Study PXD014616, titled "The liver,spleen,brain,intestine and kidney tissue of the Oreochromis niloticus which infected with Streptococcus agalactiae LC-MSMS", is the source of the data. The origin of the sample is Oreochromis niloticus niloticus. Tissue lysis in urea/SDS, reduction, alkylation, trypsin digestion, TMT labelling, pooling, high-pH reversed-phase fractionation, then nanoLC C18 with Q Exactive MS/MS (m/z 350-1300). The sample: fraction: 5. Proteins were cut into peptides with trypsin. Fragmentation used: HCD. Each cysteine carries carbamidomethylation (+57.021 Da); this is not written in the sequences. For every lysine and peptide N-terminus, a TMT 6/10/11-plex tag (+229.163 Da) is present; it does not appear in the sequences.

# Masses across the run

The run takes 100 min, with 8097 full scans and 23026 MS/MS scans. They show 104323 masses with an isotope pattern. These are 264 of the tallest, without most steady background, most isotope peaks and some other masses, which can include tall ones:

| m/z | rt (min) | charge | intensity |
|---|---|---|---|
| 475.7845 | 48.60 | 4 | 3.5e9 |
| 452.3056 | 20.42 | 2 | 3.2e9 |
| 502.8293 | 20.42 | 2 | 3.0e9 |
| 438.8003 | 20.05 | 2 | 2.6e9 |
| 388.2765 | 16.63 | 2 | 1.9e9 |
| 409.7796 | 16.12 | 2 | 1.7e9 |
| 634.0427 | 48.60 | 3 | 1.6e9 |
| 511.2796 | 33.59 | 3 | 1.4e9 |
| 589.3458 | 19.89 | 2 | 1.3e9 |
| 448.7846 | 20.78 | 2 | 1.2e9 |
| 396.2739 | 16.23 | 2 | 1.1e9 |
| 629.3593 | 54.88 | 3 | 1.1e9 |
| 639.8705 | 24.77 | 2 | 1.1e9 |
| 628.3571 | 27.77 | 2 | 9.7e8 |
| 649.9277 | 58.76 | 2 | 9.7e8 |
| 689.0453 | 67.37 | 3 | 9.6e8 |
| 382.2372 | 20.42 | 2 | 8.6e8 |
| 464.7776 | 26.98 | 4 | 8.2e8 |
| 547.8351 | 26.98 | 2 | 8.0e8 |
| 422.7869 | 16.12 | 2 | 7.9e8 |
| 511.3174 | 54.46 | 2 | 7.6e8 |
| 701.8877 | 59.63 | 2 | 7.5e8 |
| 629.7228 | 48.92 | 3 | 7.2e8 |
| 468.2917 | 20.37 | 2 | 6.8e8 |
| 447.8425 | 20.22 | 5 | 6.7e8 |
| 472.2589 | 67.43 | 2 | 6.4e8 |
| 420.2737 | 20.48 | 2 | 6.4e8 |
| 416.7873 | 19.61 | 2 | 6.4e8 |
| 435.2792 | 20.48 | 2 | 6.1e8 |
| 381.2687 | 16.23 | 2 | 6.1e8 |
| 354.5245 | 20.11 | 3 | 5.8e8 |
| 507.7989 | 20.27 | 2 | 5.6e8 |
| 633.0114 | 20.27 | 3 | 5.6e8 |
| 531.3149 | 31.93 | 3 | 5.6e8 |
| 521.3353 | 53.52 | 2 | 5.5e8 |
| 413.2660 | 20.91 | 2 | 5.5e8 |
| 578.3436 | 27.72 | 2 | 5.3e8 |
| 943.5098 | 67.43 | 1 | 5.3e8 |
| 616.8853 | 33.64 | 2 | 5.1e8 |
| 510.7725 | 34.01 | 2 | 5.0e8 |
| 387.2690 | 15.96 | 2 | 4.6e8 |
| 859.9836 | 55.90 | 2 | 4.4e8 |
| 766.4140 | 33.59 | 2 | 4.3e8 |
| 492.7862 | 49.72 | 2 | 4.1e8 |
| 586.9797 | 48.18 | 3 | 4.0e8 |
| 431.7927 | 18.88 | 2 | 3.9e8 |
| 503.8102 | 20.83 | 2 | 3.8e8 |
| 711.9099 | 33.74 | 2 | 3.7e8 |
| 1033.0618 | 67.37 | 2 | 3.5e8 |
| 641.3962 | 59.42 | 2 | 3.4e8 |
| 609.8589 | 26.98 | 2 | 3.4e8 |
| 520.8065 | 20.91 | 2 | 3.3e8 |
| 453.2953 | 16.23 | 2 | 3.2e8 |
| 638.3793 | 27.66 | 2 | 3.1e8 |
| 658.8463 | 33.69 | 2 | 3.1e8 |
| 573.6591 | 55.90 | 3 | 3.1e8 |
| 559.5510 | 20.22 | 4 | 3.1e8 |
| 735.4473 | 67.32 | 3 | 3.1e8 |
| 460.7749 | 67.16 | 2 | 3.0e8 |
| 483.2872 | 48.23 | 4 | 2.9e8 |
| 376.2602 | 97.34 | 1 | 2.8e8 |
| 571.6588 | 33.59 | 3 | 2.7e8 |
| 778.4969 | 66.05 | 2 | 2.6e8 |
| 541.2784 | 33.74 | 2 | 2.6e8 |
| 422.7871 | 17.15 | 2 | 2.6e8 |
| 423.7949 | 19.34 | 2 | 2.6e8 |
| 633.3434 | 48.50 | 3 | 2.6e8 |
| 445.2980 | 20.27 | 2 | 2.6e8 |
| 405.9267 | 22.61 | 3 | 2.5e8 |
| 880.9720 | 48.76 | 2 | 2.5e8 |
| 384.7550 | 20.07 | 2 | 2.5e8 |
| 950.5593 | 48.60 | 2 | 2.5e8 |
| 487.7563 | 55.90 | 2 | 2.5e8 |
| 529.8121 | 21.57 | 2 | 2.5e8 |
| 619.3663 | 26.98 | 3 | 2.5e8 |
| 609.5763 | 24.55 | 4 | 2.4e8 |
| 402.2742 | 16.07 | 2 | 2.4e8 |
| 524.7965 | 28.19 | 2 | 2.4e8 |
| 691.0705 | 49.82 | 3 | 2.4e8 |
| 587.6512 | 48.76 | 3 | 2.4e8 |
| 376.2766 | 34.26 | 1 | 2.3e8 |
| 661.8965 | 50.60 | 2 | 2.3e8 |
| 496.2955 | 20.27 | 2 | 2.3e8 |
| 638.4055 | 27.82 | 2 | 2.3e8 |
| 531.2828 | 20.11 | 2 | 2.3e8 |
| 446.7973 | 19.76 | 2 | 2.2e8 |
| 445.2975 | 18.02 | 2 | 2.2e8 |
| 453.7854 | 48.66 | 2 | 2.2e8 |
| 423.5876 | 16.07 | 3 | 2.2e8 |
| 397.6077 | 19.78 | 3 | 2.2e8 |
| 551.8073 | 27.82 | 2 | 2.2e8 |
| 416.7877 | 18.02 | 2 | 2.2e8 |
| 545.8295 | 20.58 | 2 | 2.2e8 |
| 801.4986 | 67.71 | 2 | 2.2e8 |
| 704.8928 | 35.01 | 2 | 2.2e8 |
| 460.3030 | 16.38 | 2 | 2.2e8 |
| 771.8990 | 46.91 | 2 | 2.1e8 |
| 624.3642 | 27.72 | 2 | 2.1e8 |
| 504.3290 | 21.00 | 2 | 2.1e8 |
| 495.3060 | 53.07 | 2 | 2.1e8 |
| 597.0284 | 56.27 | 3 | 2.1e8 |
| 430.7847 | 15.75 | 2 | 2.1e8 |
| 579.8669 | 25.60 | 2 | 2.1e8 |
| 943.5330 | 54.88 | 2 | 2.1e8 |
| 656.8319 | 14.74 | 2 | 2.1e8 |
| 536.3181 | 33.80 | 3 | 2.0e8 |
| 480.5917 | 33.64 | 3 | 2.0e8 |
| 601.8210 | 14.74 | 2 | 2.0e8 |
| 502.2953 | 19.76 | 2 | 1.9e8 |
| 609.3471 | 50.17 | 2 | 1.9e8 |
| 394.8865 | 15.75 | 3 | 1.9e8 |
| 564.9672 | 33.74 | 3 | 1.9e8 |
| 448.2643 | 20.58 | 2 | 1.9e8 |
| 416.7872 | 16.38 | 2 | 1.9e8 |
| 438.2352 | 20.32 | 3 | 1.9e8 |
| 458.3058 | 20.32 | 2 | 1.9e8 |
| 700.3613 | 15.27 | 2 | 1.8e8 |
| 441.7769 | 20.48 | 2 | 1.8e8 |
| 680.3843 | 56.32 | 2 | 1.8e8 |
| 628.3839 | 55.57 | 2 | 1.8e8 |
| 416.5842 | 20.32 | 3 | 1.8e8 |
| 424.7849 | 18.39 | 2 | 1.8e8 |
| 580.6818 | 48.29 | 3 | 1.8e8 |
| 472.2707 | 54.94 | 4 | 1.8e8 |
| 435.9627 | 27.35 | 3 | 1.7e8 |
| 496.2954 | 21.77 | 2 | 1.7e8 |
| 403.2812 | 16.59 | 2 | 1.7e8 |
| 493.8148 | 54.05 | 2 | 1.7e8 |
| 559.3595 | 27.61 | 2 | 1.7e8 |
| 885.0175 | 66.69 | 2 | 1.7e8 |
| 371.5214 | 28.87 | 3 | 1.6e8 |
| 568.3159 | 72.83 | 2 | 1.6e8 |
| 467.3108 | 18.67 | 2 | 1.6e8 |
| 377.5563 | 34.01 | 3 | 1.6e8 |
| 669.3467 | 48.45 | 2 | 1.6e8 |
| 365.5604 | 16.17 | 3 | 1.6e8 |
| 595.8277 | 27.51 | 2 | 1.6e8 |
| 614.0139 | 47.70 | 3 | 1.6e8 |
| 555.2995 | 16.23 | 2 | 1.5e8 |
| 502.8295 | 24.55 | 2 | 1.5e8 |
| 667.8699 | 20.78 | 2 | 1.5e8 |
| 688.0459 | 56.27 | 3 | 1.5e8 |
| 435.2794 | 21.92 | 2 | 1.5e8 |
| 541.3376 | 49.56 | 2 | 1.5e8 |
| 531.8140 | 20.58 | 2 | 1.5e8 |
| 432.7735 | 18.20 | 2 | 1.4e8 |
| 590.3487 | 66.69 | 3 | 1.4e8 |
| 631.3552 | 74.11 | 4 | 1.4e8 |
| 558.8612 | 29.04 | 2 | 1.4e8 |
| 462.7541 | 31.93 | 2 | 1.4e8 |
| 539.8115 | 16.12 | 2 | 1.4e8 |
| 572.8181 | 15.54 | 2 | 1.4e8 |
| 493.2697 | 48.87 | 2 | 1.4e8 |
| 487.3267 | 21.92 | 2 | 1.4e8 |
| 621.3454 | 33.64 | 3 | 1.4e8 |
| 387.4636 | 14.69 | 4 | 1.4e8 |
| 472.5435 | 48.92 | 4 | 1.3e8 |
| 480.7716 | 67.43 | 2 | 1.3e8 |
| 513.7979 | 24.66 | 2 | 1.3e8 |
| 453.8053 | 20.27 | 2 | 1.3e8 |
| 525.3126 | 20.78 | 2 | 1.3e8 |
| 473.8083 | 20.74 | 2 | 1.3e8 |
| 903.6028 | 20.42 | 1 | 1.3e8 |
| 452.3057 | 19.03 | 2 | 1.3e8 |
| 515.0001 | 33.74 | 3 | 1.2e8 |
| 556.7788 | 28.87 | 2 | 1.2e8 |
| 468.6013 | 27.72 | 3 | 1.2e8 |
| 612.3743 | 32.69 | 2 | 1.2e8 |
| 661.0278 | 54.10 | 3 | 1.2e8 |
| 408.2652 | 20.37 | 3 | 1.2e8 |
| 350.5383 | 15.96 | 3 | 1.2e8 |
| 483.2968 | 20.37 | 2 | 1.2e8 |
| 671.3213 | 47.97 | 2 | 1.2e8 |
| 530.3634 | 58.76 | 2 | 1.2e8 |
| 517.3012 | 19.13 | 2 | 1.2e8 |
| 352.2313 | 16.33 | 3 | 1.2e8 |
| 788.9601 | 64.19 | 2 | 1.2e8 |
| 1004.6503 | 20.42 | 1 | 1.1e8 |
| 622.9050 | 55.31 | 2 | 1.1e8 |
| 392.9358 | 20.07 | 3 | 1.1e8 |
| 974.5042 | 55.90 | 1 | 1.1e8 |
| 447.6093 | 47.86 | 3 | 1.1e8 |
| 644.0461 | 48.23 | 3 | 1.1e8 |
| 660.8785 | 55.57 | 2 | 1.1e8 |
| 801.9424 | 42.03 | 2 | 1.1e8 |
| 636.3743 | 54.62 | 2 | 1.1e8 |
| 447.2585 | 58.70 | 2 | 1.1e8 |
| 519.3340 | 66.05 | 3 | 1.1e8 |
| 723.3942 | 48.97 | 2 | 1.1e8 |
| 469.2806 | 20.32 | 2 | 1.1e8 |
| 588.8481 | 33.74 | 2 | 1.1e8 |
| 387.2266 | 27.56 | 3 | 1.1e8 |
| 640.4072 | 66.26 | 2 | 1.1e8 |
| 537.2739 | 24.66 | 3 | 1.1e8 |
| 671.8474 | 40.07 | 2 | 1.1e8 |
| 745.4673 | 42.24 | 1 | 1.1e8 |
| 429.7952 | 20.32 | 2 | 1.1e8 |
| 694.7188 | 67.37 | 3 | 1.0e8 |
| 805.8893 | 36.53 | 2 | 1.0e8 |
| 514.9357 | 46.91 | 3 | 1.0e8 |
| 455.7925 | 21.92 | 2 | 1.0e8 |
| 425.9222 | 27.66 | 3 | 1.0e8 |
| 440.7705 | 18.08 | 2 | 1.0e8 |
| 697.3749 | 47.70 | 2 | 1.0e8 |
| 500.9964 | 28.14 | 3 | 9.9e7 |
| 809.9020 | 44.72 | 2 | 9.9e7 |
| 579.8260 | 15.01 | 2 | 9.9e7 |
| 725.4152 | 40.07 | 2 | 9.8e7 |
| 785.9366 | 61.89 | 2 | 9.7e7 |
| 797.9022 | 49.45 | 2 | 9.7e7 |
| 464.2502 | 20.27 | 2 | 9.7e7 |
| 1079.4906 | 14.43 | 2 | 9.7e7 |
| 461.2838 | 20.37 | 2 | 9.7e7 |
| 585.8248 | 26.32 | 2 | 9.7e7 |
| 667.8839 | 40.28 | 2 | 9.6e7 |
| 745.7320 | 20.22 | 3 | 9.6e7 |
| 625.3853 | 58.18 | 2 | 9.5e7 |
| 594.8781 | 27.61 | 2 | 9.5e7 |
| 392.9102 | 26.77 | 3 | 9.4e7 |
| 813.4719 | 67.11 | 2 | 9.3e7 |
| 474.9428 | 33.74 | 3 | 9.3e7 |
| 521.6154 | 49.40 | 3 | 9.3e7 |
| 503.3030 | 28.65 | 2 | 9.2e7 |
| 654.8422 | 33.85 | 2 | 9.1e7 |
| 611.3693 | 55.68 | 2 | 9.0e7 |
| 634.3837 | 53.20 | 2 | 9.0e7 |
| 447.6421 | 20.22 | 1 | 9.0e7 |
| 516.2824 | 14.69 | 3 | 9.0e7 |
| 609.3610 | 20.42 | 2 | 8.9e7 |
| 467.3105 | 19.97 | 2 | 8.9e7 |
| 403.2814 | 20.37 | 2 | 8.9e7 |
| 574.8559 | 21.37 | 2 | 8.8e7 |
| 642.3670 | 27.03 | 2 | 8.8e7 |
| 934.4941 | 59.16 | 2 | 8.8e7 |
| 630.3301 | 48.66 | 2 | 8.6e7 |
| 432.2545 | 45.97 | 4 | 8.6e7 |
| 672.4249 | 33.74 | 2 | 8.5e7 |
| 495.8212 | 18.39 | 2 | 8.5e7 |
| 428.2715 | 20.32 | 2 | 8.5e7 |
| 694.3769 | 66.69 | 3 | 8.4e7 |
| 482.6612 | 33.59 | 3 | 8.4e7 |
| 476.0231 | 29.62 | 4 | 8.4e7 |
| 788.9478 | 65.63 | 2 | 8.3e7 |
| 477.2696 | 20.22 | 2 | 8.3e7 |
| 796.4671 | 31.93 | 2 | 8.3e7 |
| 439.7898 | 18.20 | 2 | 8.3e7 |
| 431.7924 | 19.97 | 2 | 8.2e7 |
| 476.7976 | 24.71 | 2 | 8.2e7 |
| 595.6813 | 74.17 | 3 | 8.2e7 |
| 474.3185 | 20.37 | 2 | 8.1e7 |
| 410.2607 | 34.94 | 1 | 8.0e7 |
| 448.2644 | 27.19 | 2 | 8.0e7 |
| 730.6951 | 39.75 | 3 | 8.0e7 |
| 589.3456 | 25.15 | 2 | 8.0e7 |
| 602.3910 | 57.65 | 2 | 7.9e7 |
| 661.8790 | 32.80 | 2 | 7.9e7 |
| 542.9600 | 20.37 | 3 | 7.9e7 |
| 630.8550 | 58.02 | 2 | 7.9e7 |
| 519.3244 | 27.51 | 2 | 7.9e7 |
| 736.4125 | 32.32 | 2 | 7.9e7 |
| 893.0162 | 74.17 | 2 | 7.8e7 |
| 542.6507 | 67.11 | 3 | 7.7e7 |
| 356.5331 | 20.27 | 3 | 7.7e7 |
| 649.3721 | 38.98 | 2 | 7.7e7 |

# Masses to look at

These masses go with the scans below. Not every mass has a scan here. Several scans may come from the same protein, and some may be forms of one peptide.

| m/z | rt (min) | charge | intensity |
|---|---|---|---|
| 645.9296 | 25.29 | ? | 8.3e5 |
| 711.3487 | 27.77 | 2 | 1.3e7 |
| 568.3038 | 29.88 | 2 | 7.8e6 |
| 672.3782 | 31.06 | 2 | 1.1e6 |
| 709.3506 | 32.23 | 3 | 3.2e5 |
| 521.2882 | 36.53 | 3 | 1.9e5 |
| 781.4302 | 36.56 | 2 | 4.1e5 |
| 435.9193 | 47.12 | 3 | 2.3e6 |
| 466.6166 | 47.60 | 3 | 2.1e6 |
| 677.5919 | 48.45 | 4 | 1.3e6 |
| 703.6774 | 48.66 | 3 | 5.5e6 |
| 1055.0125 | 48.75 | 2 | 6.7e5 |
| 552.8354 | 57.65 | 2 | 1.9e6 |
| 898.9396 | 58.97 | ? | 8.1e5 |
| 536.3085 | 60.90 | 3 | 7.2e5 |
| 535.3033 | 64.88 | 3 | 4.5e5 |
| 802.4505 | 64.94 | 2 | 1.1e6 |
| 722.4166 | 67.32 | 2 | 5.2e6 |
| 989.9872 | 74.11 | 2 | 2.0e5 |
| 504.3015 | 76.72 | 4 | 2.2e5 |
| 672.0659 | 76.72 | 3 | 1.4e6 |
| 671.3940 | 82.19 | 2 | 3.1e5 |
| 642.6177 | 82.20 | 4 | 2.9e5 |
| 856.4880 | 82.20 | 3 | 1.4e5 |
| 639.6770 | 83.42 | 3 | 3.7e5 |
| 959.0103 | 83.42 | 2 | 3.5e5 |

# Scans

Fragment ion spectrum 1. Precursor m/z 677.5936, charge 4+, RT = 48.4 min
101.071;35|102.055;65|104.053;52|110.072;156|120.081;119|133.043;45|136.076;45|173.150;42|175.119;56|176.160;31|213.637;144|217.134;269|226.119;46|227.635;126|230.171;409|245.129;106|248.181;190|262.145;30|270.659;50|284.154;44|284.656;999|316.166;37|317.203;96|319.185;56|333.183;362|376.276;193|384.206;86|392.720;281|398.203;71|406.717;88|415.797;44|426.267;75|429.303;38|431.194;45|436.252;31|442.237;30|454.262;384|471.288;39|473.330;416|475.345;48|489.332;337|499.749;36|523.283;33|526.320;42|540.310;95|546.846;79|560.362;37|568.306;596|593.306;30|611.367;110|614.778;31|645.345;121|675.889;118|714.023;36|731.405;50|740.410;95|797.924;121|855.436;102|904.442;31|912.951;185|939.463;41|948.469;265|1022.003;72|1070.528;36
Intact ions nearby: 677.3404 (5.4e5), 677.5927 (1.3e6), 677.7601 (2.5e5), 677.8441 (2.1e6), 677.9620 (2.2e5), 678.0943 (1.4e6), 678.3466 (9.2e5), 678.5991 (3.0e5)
Possible identities:
- SHNPFADDDEEEDFKPK (secure, 99%)
From: Synaptosomal-associated protein 29 (SNAP29, A0A669EFW2)
Matched peaks:
284.656 b3(2+)
568.306 b3
473.330 y2
230.171 cleaved tag
454.262 b2
333.183 b4(2+)
489.332 y4(2+)
217.134 int. PF-CO
948.469 y12(2+)
376.276 y1
912.951 y11(2+)
110.072 imm H
227.635 b2(2+)
797.924 y9(2+)
120.081 imm F
675.889 y7(2+)
611.367 y6(2+)
245.129 int. PF
855.436 y10(2+)
317.203 b1
540.310 a3
740.410 y8(2+)
406.717 b5(2+)
546.846 y5(2+)
426.267 a2
1022.003 y13(2+)
398.203 b5-NH3(2+)
102.055 imm E
731.405 y8-H2O(2+)
431.194 int. PFAD
415.797 y3(2+)
939.463 y12-H2O(2+)
316.166 int. PFA
1070.528 y14(2+)
499.749 b7(2+)
714.023 y14(3+)
614.778 b9(2+)
436.252 b2-H2O
904.442 y11-NH3(2+)
442.237 b6(2+)

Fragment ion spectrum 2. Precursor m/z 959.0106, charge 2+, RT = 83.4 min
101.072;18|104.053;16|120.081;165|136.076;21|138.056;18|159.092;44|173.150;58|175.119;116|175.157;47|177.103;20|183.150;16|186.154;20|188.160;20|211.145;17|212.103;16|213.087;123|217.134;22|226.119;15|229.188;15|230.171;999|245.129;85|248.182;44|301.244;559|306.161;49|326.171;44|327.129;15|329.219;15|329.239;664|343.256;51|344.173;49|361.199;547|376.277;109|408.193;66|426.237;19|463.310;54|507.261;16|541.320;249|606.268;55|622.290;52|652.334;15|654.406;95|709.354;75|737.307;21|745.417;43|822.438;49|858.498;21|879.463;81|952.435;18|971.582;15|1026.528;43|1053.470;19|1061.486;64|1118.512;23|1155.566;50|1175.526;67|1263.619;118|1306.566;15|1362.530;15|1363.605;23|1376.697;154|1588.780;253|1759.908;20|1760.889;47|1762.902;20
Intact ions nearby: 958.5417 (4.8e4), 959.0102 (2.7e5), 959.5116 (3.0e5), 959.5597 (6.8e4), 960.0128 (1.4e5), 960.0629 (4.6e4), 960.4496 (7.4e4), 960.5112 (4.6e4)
Possible identities:
- VPDLPITNFSQDWR (secure, 99%)
From: Filamin B (FLNB, A0A669C9V6)
Matched peaks:
230.171 cleaved tag
329.239 b1
301.244 a1
361.199 y2
1588.780 y13
541.320 b3
120.081 imm F
1376.697 y11
213.087 int. PD
1263.619 y10
175.119 y1
654.406 b4
344.173 y2-NH3
326.171 int. PDL
159.092 imm W
426.237 int. PITN
1053.470 y8
101.072 imm Q
952.435 y7
211.145 int. LP
183.150 int. LP-CO

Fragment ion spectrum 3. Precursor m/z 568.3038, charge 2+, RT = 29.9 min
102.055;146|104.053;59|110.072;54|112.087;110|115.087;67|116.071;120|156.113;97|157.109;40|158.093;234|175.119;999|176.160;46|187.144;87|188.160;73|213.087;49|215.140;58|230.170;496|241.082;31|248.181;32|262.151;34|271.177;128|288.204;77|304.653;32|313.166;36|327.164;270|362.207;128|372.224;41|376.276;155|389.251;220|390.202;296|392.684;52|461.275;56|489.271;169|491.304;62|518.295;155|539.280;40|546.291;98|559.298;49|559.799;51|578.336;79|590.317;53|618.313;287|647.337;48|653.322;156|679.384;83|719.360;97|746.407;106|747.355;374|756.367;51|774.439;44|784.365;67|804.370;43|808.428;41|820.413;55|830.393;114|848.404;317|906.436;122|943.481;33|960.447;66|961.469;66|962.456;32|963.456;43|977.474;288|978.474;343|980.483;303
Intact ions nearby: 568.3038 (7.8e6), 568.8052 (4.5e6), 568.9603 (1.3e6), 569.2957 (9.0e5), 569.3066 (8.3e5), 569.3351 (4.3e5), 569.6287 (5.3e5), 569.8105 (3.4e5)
Possible identities:
- CVEETLR (secure, 99%)
From: Thioredoxin-dependent peroxide reductase, mitochondrial (PRDX3, I3JVX4)
Matched peaks:
175.119 y1
230.170 cleaved tag
747.355 b4
848.404 b5
390.202 b1
618.313 b3
158.093 y1-NH3
389.251 y3
489.271 b2
518.295 y4
102.055 imm E
362.207 a1
271.177 y2-NH3
830.393 b5-H2O
112.087 imm R-NH3
746.407 y6
719.360 a4
187.144 int. TL-CO
288.204 y2
215.140 int. TL
461.275 a2
820.413 a5
590.317 a3
559.799 precursor-H2O(2+) iso1
559.298 precursor-H2O(2+)
647.337 y5
372.224 y3-NH3
157.109 y1-H2O
943.481 b6-H2O

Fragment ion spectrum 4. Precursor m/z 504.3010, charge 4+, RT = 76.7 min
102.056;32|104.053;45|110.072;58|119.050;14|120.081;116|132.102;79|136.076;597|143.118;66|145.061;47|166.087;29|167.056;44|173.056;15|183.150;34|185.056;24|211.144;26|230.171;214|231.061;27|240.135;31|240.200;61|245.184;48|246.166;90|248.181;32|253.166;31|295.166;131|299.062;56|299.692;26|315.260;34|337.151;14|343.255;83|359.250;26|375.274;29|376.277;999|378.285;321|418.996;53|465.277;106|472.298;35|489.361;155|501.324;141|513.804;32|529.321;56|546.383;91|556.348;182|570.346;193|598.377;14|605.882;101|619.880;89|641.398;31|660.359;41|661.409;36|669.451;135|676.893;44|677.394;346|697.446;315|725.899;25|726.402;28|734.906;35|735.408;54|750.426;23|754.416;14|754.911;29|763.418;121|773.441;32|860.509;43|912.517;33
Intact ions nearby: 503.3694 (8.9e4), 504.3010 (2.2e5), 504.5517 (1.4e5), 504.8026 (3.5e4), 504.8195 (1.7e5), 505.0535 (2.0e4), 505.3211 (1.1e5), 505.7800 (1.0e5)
Possible identities:
- LEGMLRPLVDN[+0.9840]GLK (secure, 99%)
From: Multifunctional fusion protein (LOC100699899, I3K4Z7)
Matched peaks:
376.277 y1
677.394 b10(2+)
230.171 cleaved tag
570.346 b8(2+)
489.361 y2
501.324 a3
763.418 b12(2+)
465.277 b6(2+)
546.383 y3
619.880 b9(2+)
343.255 b1
529.321 b3
735.408 b11(2+) iso1
245.184 y2(2+)
145.061 int. N[+0.9840]G-CO
104.053 imm M
660.359 b4
661.409 y4
472.298 b2
734.906 b11(2+)
315.260 a1
183.150 int. PL-CO
912.517 b6-NH3
102.056 imm E
773.441 b5
513.804 b7(2+)
754.911 b12-NH3(2+)
726.402 b11-H2O(2+) iso1
231.061 int. DN[+0.9840]
211.144 int. PL
359.250 y1-NH3
725.899 b11-H2O(2+)
173.056 int. N[+0.9840]G
754.416 b12-H2O(2+)

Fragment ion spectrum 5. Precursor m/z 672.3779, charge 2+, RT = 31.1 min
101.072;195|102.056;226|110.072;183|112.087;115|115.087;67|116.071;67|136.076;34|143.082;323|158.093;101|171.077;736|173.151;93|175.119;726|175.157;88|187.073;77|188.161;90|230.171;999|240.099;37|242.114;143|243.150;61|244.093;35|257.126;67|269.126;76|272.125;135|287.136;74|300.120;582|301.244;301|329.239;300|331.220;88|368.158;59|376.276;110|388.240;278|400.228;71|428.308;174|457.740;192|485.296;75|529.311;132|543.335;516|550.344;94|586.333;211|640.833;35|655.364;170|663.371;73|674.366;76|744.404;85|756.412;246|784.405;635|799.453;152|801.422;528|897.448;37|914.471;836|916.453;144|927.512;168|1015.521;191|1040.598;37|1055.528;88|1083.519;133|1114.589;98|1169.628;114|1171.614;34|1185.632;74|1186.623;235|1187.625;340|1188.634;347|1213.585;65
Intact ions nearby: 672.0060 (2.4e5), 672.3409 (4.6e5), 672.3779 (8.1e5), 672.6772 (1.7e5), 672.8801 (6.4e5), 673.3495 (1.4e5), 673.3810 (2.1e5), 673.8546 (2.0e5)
Possible identities:
- VVDQQQIER (secure, 99%)
From: DNA helicase (ATRX, A0A669E0I0)
Matched peaks:
230.171 cleaved tag
175.119 y1
801.422 y6
543.335 b3
301.244 a1
329.239 b1
102.056 imm E
101.072 imm Q
1015.521 y8
428.308 b2
927.512 b6
799.453 b5
916.453 y7
112.087 imm R-NH3
158.093 y1-NH3
287.136 y2-NH3
663.371 precursor-H2O(2+)
1040.598 b7

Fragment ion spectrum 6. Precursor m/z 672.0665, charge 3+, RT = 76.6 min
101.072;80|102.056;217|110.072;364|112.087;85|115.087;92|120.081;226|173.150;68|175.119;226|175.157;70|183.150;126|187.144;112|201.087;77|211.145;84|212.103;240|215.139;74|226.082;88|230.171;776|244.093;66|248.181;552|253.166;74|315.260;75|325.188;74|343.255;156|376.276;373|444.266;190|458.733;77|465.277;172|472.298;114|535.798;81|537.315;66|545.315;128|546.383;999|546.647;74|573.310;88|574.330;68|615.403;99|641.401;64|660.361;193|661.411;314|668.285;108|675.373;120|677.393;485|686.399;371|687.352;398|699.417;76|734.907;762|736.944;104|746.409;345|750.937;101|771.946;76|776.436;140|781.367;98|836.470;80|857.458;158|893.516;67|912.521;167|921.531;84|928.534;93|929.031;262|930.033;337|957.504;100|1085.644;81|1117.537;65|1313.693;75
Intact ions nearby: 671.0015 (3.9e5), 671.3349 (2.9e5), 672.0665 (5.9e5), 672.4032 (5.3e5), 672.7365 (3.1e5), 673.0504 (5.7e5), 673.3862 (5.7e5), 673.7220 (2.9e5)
The same neutral mass as scan 4, in a different charge state and at about the same time. Shared peaks include that scan's b2, b4, b6(2+), b10(2+), b11(2+), y1, y3 and y4.
Possible identities:
- LEGMLRPLVDN[+0.9840]GLK (secure, 99%)
From: Multifunctional fusion protein (LOC100699899, I3K4Z7)
Matched peaks:
546.383 y3
230.171 cleaved tag
734.907 b11(2+)
677.393 b10(2+)
376.276 y1
661.411 y4
102.056 imm E
660.361 b4
465.277 b6(2+)
912.521 b6-NH3
343.255 b1
776.436 y5
472.298 b2
112.087 imm R-NH3
1085.644 y8
836.470 y13(2+)
771.946 y12(2+)
315.260 a1

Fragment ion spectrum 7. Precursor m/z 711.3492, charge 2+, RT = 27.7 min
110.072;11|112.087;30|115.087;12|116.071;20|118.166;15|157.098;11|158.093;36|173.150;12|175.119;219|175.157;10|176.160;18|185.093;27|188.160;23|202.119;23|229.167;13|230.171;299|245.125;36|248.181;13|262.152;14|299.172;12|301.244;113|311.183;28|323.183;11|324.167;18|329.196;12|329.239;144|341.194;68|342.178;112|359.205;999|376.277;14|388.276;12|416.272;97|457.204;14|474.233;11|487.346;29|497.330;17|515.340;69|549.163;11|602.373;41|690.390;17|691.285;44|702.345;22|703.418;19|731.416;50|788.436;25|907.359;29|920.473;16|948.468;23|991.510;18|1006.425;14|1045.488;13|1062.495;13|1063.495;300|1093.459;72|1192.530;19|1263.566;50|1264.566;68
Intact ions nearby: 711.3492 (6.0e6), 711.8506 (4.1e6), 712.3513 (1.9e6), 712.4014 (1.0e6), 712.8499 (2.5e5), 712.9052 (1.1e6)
Possible identities:
- VSVSEGCDPSR (secure, 99%)
From: Filamin B (FLNB, A0A669C9V6)
Matched peaks:
359.205 y3
1063.495 b8
230.171 cleaved tag
175.119 y1
329.239 b1
301.244 a1
342.178 y3-NH3
416.272 b2
1093.459 y10
515.340 b3
341.194 y3-H2O
731.416 b5
691.285 y6
602.373 b4
158.093 y1-NH3
245.125 y2-NH3
112.087 imm R-NH3
487.346 a3
907.359 y8
185.093 int. PS
788.436 b6
948.468 b7
702.345 precursor-H2O(2+)
703.418 a5
497.330 b3-H2O
920.473 a7
262.152 y2
1006.425 y9
457.204 y4-NH3
1045.488 b8-H2O
388.276 a2
474.233 y4
157.098 int. PS-CO

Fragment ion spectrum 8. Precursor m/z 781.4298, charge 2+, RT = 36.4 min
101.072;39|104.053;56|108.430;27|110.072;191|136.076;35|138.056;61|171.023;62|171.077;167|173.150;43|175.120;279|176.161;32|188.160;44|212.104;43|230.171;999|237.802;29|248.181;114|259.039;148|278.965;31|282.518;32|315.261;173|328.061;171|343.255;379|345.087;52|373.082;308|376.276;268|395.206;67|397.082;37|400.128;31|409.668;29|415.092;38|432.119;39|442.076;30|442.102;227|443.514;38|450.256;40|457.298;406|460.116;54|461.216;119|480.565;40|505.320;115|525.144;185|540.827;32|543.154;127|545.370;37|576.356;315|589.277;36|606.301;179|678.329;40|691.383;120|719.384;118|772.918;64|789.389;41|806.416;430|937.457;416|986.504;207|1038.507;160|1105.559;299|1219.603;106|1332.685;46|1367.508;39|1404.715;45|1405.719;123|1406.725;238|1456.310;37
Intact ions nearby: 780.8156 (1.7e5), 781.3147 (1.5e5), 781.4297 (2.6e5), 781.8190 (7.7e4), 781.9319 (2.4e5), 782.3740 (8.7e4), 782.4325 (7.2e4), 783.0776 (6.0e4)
Possible identities:
- LNPSTEDAEK (probable, 85%)
From: DNA helicase (ATRX, A0A669E0I0)
Matched peaks:
230.171 cleaved tag
457.298 b2
343.255 b1
576.356 y3
1105.559 y8
376.276 y1
986.504 b7
315.261 a1
691.383 y4
505.320 y2
1219.603 y9
772.918 precursor-NH3(2+)

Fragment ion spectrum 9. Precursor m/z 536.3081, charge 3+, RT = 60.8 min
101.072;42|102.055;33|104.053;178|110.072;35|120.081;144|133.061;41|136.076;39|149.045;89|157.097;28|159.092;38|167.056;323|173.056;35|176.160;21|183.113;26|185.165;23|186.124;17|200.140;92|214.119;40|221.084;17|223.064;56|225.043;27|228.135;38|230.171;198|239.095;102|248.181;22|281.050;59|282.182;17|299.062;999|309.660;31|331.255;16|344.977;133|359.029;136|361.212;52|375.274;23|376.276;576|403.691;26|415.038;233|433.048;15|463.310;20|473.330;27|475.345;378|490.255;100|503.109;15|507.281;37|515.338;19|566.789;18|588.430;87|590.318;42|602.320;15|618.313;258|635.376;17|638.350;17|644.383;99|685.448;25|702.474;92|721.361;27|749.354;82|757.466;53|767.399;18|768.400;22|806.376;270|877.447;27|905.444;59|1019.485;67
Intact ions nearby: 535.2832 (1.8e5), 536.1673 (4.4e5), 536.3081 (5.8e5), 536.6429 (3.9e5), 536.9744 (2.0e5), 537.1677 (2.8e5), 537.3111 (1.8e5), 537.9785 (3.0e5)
Possible identities: none found

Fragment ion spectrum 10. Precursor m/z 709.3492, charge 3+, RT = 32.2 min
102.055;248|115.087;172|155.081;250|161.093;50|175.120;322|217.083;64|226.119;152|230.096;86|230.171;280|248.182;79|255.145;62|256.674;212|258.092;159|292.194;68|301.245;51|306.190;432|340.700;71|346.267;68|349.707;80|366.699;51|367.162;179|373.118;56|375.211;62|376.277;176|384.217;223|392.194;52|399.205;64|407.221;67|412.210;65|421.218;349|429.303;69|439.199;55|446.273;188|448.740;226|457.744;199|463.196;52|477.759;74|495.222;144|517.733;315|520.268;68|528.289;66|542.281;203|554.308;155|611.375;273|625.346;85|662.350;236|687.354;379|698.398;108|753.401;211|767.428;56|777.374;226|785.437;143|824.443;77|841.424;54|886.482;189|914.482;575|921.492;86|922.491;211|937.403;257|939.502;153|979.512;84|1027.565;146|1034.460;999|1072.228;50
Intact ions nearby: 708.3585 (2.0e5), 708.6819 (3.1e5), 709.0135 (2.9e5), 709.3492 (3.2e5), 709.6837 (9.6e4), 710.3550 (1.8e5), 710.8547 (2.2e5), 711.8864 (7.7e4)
Possible identities:
- VM[+15.9949]QASSELPCDSEATVR with an M+1 precursor (uncertain, 55%)
From: Alpha-2-macroglobulin (LOC100699612, A0A669BBN4), if the peptide is right
Matched peaks:
1034.460 y9
914.482 b7-CH4SO
175.120 y1
517.733 y9(2+)
230.171 cleaved tag
611.375 b4-CH4SO
937.403 y8
102.055 imm E
662.350 y6
777.374 y7
446.273 y4
1027.565 b8-CH4SO
785.437 b6-CH4SO
373.118 int. PCD
301.245 a1

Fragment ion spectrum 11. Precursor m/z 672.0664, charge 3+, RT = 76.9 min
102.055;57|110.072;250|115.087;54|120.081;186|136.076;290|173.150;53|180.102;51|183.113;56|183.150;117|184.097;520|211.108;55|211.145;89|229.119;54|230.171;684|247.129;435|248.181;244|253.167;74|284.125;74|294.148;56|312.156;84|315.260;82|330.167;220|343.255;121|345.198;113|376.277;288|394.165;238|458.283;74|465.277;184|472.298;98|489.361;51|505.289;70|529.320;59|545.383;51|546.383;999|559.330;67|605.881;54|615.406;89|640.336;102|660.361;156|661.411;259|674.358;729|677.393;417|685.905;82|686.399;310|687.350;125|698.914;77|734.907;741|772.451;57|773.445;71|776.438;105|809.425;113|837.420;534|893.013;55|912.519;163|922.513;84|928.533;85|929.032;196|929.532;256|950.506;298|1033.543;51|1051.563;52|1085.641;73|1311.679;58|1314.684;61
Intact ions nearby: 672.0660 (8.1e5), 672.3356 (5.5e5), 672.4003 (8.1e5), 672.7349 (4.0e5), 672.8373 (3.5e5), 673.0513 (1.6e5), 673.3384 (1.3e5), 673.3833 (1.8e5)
The same precursor as scan 6 and at about the same time. The peaks in common include that scan's b6(2+), b10(2+), b11(2+), y1, y3, y4, y5 and y8.
Possible identities:
- LEGMLRPLVDN[+0.9840]GLK (secure, 99%)
From: Multifunctional fusion protein (LOC100699899, I3K4Z7)
Matched peaks:
546.383 y3
734.907 b11(2+)
230.171 cleaved tag
677.393 b10(2+)
376.277 y1
661.411 y4
465.277 b6(2+)
912.519 b6-NH3
660.361 b4
343.255 b1
776.438 y5
472.298 b2
315.260 a1
1085.641 y8
773.445 b5
505.289 b7-NH3(2+)
529.320 b3
102.055 imm E
489.361 y2

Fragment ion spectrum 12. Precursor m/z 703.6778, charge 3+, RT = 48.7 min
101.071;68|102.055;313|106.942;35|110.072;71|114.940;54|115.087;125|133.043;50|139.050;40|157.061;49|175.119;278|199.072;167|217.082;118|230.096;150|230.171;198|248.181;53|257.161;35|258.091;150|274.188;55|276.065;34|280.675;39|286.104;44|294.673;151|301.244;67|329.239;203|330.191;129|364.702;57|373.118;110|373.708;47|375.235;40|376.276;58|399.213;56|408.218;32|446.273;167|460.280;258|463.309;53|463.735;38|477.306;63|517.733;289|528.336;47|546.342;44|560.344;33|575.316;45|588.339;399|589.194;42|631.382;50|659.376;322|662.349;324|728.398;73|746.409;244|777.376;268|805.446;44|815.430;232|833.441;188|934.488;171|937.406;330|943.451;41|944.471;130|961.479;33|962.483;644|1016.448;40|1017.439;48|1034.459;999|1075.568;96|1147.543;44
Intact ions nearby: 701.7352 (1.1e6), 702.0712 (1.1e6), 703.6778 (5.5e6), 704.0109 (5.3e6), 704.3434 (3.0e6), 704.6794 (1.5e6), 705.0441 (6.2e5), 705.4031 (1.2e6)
Possible identities:
- VMQASSELPCDSEATVR (secure, 99%)
From: Alpha-2-macroglobulin (LOC100699612, A0A669BBN4)
Matched peaks:
1034.459 y9
962.483 b7
588.339 b3
937.406 y8
662.349 y6
659.376 b4
102.055 imm E
517.733 y9(2+)
175.119 y1
777.376 y7
460.280 b2
746.409 b5
815.430 b6-H2O
329.239 b1
230.171 cleaved tag
833.441 b6
934.488 a7
446.273 y4
199.072 int. SE-H2O
230.096 int. PC-CO
258.091 int. PC
944.471 b7-H2O
217.082 int. SE
373.118 int. PCD
1075.568 b8
728.398 b5-H2O
101.071 imm Q
301.244 a1
274.188 y2
133.043 imm C(cam)
631.382 a4
1017.439 y9-NH3
575.316 y5
805.446 a6
1147.543 y10
589.194 int. PCDSE
375.235 y3
1016.448 y9-H2O
257.161 y2-NH3
276.065 int. CD
560.344 a3

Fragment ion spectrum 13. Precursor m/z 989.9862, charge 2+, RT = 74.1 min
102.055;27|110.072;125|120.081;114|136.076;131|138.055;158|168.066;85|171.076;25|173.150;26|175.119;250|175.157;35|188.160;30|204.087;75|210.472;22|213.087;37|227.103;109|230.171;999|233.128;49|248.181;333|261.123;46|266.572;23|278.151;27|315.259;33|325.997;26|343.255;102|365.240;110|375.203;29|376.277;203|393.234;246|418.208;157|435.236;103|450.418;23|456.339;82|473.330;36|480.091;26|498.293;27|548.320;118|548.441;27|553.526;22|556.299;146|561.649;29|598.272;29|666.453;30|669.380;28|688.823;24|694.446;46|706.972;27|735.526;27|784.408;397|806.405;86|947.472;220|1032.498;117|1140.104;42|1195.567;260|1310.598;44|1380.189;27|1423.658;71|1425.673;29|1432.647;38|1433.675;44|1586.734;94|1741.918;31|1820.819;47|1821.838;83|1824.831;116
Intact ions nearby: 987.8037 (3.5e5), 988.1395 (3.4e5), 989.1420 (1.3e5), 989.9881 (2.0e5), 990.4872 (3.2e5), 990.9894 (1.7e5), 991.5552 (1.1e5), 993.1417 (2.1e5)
Possible identities:
- YYLDYPEEELPYR (secure, 99%)
From: Tubulin folding cofactor E-like a (TBCEL, A0A669CEC0)
Matched peaks:
230.171 cleaved tag
784.408 b4
1195.567 y9
175.119 y1
393.234 b1
947.472 b5
418.208 y3-NH3
556.299 b2
136.076 imm Y
548.320 y4
1032.498 y8
365.240 a1
227.103 int. PE
435.236 y3
1586.734 y12
806.405 y6
1423.658 y11
233.128 int. YP-CO
261.123 int. YP
1310.598 y10
598.272 int. PEEEL
669.380 b3
102.055 imm E

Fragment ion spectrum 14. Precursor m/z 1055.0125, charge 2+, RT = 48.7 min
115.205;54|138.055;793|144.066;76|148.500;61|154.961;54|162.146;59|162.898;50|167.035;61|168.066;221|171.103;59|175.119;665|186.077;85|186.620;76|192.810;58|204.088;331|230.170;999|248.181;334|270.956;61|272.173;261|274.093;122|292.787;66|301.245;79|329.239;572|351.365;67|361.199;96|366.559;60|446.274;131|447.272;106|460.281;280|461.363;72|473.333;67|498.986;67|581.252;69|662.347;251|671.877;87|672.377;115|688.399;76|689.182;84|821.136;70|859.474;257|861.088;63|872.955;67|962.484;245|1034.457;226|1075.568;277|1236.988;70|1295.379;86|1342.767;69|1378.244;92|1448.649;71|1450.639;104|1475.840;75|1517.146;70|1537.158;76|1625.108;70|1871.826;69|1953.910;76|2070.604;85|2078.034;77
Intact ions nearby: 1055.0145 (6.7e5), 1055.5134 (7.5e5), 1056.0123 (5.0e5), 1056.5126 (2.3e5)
Same neutral mass as scan 12, at another charge and at about the same time. Shared peaks include scan 12's b1, b2, b7, b8, y1, y4, y6 and y9.
Possible identities:
- VMQASSELPCDSEATVR (secure, 99%)
From: Alpha-2-macroglobulin (LOC100699612, A0A669BBN4)
Matched peaks:
230.170 cleaved tag
175.119 y1
329.239 b1
460.281 b2
1075.568 b8
662.347 y6
962.484 b7
1034.457 y9
446.274 y4
1450.639 y13
301.245 a1

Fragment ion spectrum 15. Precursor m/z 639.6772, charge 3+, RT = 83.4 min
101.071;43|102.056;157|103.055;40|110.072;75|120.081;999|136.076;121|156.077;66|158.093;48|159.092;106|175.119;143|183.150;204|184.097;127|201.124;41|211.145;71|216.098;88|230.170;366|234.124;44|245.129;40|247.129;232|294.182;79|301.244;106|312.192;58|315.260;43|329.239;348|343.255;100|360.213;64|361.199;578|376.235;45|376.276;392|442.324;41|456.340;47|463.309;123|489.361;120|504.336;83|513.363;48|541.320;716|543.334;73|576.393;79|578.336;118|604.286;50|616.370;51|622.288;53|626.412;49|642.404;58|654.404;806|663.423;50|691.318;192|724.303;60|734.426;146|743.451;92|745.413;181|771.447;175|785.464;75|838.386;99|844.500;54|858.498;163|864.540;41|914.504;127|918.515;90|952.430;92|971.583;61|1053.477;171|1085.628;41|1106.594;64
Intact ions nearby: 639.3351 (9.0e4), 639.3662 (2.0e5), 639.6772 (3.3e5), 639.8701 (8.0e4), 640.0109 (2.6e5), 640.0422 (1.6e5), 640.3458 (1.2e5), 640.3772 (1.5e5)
Same neutral mass as scan 2, at another charge and at about the same time. Recurring here: scan 2's b1, b3, b4, y1, y2, y7 and y8.
Possible identities:
- VPDLPITNFSQDWR (secure, 99%)
From: Filamin B (FLNB, A0A669C9V6)
Matched peaks:
120.081 imm F
654.404 b4
541.320 b3
361.199 y2
230.170 cleaved tag
329.239 b1
183.150 int. LP-CO
691.318 y5
1053.477 y8
175.119 y1
159.092 imm W
301.244 a1
838.386 y6
952.430 y7
216.098 int. TN
294.182 int. PIT-H2O
211.145 int. LP
312.192 int. PIT
604.286 y4
626.412 a4
158.093 y1-NH3
101.071 imm Q
864.540 b6

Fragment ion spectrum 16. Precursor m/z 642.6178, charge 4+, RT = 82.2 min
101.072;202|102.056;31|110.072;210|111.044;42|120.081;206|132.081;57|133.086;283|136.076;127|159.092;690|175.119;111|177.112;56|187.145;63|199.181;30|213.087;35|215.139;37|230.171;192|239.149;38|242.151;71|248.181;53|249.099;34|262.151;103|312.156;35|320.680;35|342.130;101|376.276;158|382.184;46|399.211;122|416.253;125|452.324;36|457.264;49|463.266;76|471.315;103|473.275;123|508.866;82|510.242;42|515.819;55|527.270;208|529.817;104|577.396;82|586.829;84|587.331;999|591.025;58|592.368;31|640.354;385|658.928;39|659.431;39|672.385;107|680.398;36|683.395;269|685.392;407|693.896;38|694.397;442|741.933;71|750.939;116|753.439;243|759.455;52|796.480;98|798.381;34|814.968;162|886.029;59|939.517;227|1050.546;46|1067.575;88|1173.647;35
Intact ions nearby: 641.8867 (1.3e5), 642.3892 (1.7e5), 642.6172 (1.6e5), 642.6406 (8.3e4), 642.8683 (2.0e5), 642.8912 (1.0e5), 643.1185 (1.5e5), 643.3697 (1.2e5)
Possible identities:
- EKDNIDITLQWLIQHSR (secure, 99%)
From: ADP-ribosylation factor-like 8A (ARL8A, A0A669EWM7)
Matched peaks:
587.331 b6(2+)
159.092 imm W
694.397 b8(2+)
685.392 b8-H2O(2+)
640.354 y5
753.439 y6
939.517 y7
110.072 imm H
527.270 y4
101.072 imm Q
230.171 cleaved tag
814.968 b10(2+)
416.253 b3(2+)
473.275 b4(2+)
399.211 y3
750.939 b9(2+)
175.119 y1
529.817 b5(2+)
262.151 y2
1067.575 y8
741.933 b9-H2O(2+)
242.151 int. LQ
187.145 int. IT-CO
382.184 y3-NH3
1050.546 y8-NH3
510.242 y4-NH3
215.139 int. IT
1173.647 b6
320.680 y5(2+)
102.056 imm E

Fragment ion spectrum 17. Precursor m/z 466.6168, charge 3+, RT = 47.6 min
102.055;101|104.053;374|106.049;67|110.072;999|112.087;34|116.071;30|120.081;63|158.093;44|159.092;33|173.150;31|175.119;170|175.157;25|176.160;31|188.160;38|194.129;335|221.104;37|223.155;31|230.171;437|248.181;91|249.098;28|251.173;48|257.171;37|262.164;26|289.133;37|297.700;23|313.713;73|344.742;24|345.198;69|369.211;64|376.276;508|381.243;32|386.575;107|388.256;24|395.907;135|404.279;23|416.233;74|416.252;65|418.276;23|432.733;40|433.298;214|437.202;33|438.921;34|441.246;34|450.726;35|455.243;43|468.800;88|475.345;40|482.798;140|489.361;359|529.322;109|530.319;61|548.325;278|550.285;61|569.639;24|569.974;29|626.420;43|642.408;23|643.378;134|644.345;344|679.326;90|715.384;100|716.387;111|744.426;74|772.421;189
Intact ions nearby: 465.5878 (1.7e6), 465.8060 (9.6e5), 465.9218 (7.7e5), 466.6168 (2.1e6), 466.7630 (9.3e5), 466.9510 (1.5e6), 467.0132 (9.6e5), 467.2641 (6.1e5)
Possible identities:
- WINEHLK (probable, 90%)
From: Filamin B (FLNB, A0A669C9V6)
Matched peaks:
110.072 imm H
376.276 y1
230.171 cleaved tag
489.361 y2
772.421 b4
482.798 y6-H2O(2+)
643.378 b3
102.055 imm E
744.426 a4
313.713 y3(2+)
416.252 b1
626.420 y3
455.243 b5(2+)
159.092 imm W
388.256 a1

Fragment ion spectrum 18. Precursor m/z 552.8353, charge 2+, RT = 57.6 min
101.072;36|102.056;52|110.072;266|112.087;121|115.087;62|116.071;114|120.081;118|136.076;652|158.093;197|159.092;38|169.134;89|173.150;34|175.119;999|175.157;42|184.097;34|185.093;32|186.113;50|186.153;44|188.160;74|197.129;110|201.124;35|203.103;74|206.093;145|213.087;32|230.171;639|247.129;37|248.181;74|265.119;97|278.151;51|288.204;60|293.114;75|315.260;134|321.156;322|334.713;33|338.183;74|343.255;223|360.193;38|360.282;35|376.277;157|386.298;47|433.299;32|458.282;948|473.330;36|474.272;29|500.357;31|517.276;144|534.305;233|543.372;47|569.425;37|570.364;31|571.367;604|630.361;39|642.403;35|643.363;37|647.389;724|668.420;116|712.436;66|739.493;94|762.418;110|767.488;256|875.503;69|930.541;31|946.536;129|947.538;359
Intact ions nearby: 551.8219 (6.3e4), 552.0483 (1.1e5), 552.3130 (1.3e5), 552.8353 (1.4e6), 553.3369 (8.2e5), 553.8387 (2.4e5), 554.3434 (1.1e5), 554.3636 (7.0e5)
Possible identities:
- LDIPVYR (probable, 90%)
From: Inosine-uridine preferring nucleoside hydrolase (LOC109197031, A0A669E1R8)
Matched peaks:
175.119 y1
458.282 b2
647.389 y5
136.076 imm Y
230.171 cleaved tag
571.367 b3
321.156 y2-NH3
767.488 b5
534.305 y4
343.255 b1
158.093 y1-NH3
517.276 y4-NH3
315.260 a1
112.087 imm R-NH3
668.420 b4
762.418 y6
197.129 int. PV
739.493 a5
169.134 int. PV-CO
338.183 y2
543.372 a3
630.361 y5-NH3
360.193 int. PVY

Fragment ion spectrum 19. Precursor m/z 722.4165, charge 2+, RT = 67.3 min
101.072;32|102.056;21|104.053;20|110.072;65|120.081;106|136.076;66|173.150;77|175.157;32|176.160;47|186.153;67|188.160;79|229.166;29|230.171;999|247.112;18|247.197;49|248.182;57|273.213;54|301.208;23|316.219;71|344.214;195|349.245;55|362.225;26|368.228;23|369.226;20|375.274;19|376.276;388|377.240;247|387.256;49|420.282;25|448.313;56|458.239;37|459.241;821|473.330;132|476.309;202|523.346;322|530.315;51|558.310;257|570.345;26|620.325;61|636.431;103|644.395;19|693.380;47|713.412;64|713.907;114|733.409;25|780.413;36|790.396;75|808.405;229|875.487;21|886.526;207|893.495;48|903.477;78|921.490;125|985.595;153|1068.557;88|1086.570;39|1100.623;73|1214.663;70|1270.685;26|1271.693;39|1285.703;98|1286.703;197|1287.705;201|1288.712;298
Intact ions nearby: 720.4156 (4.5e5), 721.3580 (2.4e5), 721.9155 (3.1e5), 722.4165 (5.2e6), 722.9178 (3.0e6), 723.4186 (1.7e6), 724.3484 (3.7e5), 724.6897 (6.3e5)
Possible identities:
- NDVYSIFK (secure, 99%)
From: Alpha-2-macroglobulin (LOC100699612, A0A669BBN4)
Matched peaks:
230.171 cleaved tag
459.241 b2
376.276 y1
523.346 y2
558.310 b3
808.405 b5
886.526 y5
344.214 b1
985.595 y6
921.490 b6
713.907 precursor-NH3(2+)
120.081 imm F
636.431 y3
1068.557 b7
903.477 b6-H2O
790.396 b5-H2O
1100.623 y7
316.219 a1
136.076 imm Y
713.412 precursor-H2O(2+)
530.315 a3
893.495 a6
780.413 a5

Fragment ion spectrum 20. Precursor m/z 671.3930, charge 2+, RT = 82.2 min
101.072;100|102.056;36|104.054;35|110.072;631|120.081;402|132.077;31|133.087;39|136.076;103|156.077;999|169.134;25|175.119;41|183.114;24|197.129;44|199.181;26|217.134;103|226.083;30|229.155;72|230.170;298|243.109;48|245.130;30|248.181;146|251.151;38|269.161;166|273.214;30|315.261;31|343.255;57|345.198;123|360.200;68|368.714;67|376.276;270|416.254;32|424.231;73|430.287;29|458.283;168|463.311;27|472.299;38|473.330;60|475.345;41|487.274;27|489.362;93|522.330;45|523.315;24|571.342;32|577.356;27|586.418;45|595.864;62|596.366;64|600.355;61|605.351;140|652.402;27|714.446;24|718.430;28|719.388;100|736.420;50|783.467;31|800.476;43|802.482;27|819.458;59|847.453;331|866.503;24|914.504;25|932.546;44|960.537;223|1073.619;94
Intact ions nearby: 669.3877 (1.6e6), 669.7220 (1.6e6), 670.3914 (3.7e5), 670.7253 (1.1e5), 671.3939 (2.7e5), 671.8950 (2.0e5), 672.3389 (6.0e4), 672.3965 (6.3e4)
Possible identities:
- DLFNQLLIH (secure, 99%)
From: Tetratricopeptide repeat protein 38 (TTC38, A0A669B1C0)
Matched peaks:
156.077 y1
110.072 imm H
120.081 imm F
847.453 b5
230.170 cleaved tag
960.537 b6
458.283 b2
269.161 y2
605.351 b3
345.198 b1
101.072 imm Q
719.388 b4
1073.619 b7
819.458 a5
243.109 int. NQ
932.546 a6
251.151 y2-H2O
430.287 a2
577.356 a3

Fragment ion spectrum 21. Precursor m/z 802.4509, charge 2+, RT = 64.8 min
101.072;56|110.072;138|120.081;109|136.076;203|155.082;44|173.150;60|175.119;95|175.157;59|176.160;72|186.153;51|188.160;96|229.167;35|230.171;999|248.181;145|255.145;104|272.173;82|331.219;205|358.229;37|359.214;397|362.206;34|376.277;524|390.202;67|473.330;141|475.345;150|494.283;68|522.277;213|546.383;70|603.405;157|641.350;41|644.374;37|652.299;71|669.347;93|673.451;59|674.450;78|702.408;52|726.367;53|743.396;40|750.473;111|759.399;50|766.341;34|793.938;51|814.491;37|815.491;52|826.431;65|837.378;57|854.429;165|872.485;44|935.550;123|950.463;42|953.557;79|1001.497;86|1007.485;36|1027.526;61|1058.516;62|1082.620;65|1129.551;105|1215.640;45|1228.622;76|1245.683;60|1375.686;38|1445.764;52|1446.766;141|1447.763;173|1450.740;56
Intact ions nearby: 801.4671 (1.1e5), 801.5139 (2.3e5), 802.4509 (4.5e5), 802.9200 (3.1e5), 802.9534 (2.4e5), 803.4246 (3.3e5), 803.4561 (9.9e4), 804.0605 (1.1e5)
Possible identities:
- EYFGQFGAVK (secure, 99%)
From: SRA stem-loop interacting RNA binding protein (SLIRP, A0A669DH81)
Matched peaks:
230.171 cleaved tag
376.277 y1
359.214 b1
522.277 b2
331.219 a1
136.076 imm Y
854.429 b5
603.405 y4
475.345 y2
935.550 y7
750.473 y5
120.081 imm F
1129.551 b8
669.347 b3
1001.497 b6
1228.622 b9
546.383 y3
494.283 a2
1082.620 y8
826.431 a5
1058.516 b7
1245.683 y9
101.072 imm Q
726.367 b4
793.938 precursor-NH3(2+)
641.350 a3
Looks chimeric with: CFDNALGINVPR, charge 2, m/z 802.93; its peaks: y1 175.119, y2 272.173, b3 652.299, b4 766.341, b5 837.378, b6 950.463, y9 953.557, b7 1007.485

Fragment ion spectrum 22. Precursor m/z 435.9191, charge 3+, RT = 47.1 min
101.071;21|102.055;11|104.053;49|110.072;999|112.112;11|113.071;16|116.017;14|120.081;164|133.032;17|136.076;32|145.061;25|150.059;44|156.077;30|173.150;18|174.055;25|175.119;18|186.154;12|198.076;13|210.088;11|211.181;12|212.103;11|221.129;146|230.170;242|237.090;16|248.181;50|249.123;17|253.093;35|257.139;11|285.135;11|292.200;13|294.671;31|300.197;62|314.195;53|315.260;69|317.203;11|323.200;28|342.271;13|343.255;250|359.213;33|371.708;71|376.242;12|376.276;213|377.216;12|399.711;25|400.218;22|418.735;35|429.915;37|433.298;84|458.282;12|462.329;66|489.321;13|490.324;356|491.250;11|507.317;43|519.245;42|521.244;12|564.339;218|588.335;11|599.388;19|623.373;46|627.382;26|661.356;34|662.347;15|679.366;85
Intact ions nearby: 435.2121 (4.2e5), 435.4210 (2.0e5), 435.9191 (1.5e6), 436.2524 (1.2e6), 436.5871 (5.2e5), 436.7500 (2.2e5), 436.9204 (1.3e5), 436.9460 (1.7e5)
Possible identities:
- LFHN[+0.9840]GMK (secure, 99%)
From: Alpha-2-macroglobulin (LOC100699612, A0A669BBN4)
Matched peaks:
110.072 imm H
490.324 b2
343.255 b1
230.170 cleaved tag
564.339 y3
376.276 y1
120.081 imm F
679.366 y4
371.708 b4(2+)
315.260 a1
462.329 a2
314.195 b3(2+)
104.053 imm M
507.317 y2
429.915 precursor-H2O(3+)
253.093 int. HN[+0.9840]
661.356 y4-H2O
627.382 b3
400.218 b5(2+)
599.388 a3
257.139 int. FH-CO
285.135 int. FH

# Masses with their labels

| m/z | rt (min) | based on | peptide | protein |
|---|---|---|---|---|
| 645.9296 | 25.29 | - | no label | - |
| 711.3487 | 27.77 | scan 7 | VSVSEGCDPSR | FLNB |
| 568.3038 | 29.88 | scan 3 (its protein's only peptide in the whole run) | CVEETLR | PRDX3 (rests on one peptide) |
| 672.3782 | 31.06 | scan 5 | VVDQQQIER | ATRX |
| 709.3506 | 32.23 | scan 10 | VM[+15.9949]QASSELPCDSEATVR with an M+1 precursor (uncertain) | Alpha-2-macroglobulin (A0A669BBN4), if the peptide is right |
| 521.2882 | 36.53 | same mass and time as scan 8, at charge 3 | LNPSTEDAEK | ATRX |
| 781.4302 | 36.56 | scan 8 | LNPSTEDAEK | ATRX |
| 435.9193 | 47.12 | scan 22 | LFHN[+0.9840]GMK | Alpha-2-macroglobulin (A0A669BBN4) |
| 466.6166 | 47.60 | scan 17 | WINEHLK | FLNB |
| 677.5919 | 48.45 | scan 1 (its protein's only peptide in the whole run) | SHNPFADDDEEEDFKPK | SNAP29 (rests on one peptide) |
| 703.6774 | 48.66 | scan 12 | VMQASSELPCDSEATVR | Alpha-2-macroglobulin (A0A669BBN4) |
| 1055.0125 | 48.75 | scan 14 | VMQASSELPCDSEATVR | Alpha-2-macroglobulin (A0A669BBN4) |
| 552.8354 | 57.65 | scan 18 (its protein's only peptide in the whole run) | LDIPVYR | Inosine-uridine preferring nucleoside hydrolase (A0A669E1R8) (rests on one peptide) |
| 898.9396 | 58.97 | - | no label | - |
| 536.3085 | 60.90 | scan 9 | no label | - |
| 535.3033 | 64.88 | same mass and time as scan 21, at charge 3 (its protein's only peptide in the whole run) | EYFGQFGAVK | SLIRP (rests on one peptide) |
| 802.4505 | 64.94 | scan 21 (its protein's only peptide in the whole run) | EYFGQFGAVK | SLIRP (rests on one peptide) |
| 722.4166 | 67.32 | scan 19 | NDVYSIFK | Alpha-2-macroglobulin (A0A669BBN4) |
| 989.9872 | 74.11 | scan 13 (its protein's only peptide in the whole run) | YYLDYPEEELPYR | TBCEL (rests on one peptide) |
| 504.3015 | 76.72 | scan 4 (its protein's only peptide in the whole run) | LEGMLRPLVDN[+0.9840]GLK | Multifunctional fusion protein (I3K4Z7) (rests on one peptide) |
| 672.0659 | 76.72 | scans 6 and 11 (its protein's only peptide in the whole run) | LEGMLRPLVDN[+0.9840]GLK | Multifunctional fusion protein (I3K4Z7) (rests on one peptide) |
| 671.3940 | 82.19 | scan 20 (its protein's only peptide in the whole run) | DLFNQLLIH | TTC38 (rests on one peptide) |
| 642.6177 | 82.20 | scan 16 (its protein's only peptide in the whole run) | EKDNIDITLQWLIQHSR | ARL8A (rests on one peptide) |
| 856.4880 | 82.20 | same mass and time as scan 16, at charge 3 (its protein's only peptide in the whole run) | EKDNIDITLQWLIQHSR | ARL8A (rests on one peptide) |
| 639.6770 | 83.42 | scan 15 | VPDLPITNFSQDWR | FLNB |
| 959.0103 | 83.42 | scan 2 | VPDLPITNFSQDWR | FLNB |

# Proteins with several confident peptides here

- Scans 2, 7, 15 and 17: 3 peptides of Filamin B (FLNB, A0A669C9V6). These scans cover residues 40-46, 167-180 and 1299-1309 of its 2619 residues.
- Scans 5 and 8: 2 peptides of DNA helicase (ATRX, A0A669E0I0). These scans cover residues 639-648 and 1576-1584 of its 1852 residues.
- Scans 12, 14, 19 and 22: 3 peptides of Alpha-2-macroglobulin (LOC100699612, A0A669BBN4). These scans cover residues 454-470, 688-695 and 1108-1114 of its 1509 residues. Scan 10 may belong here too.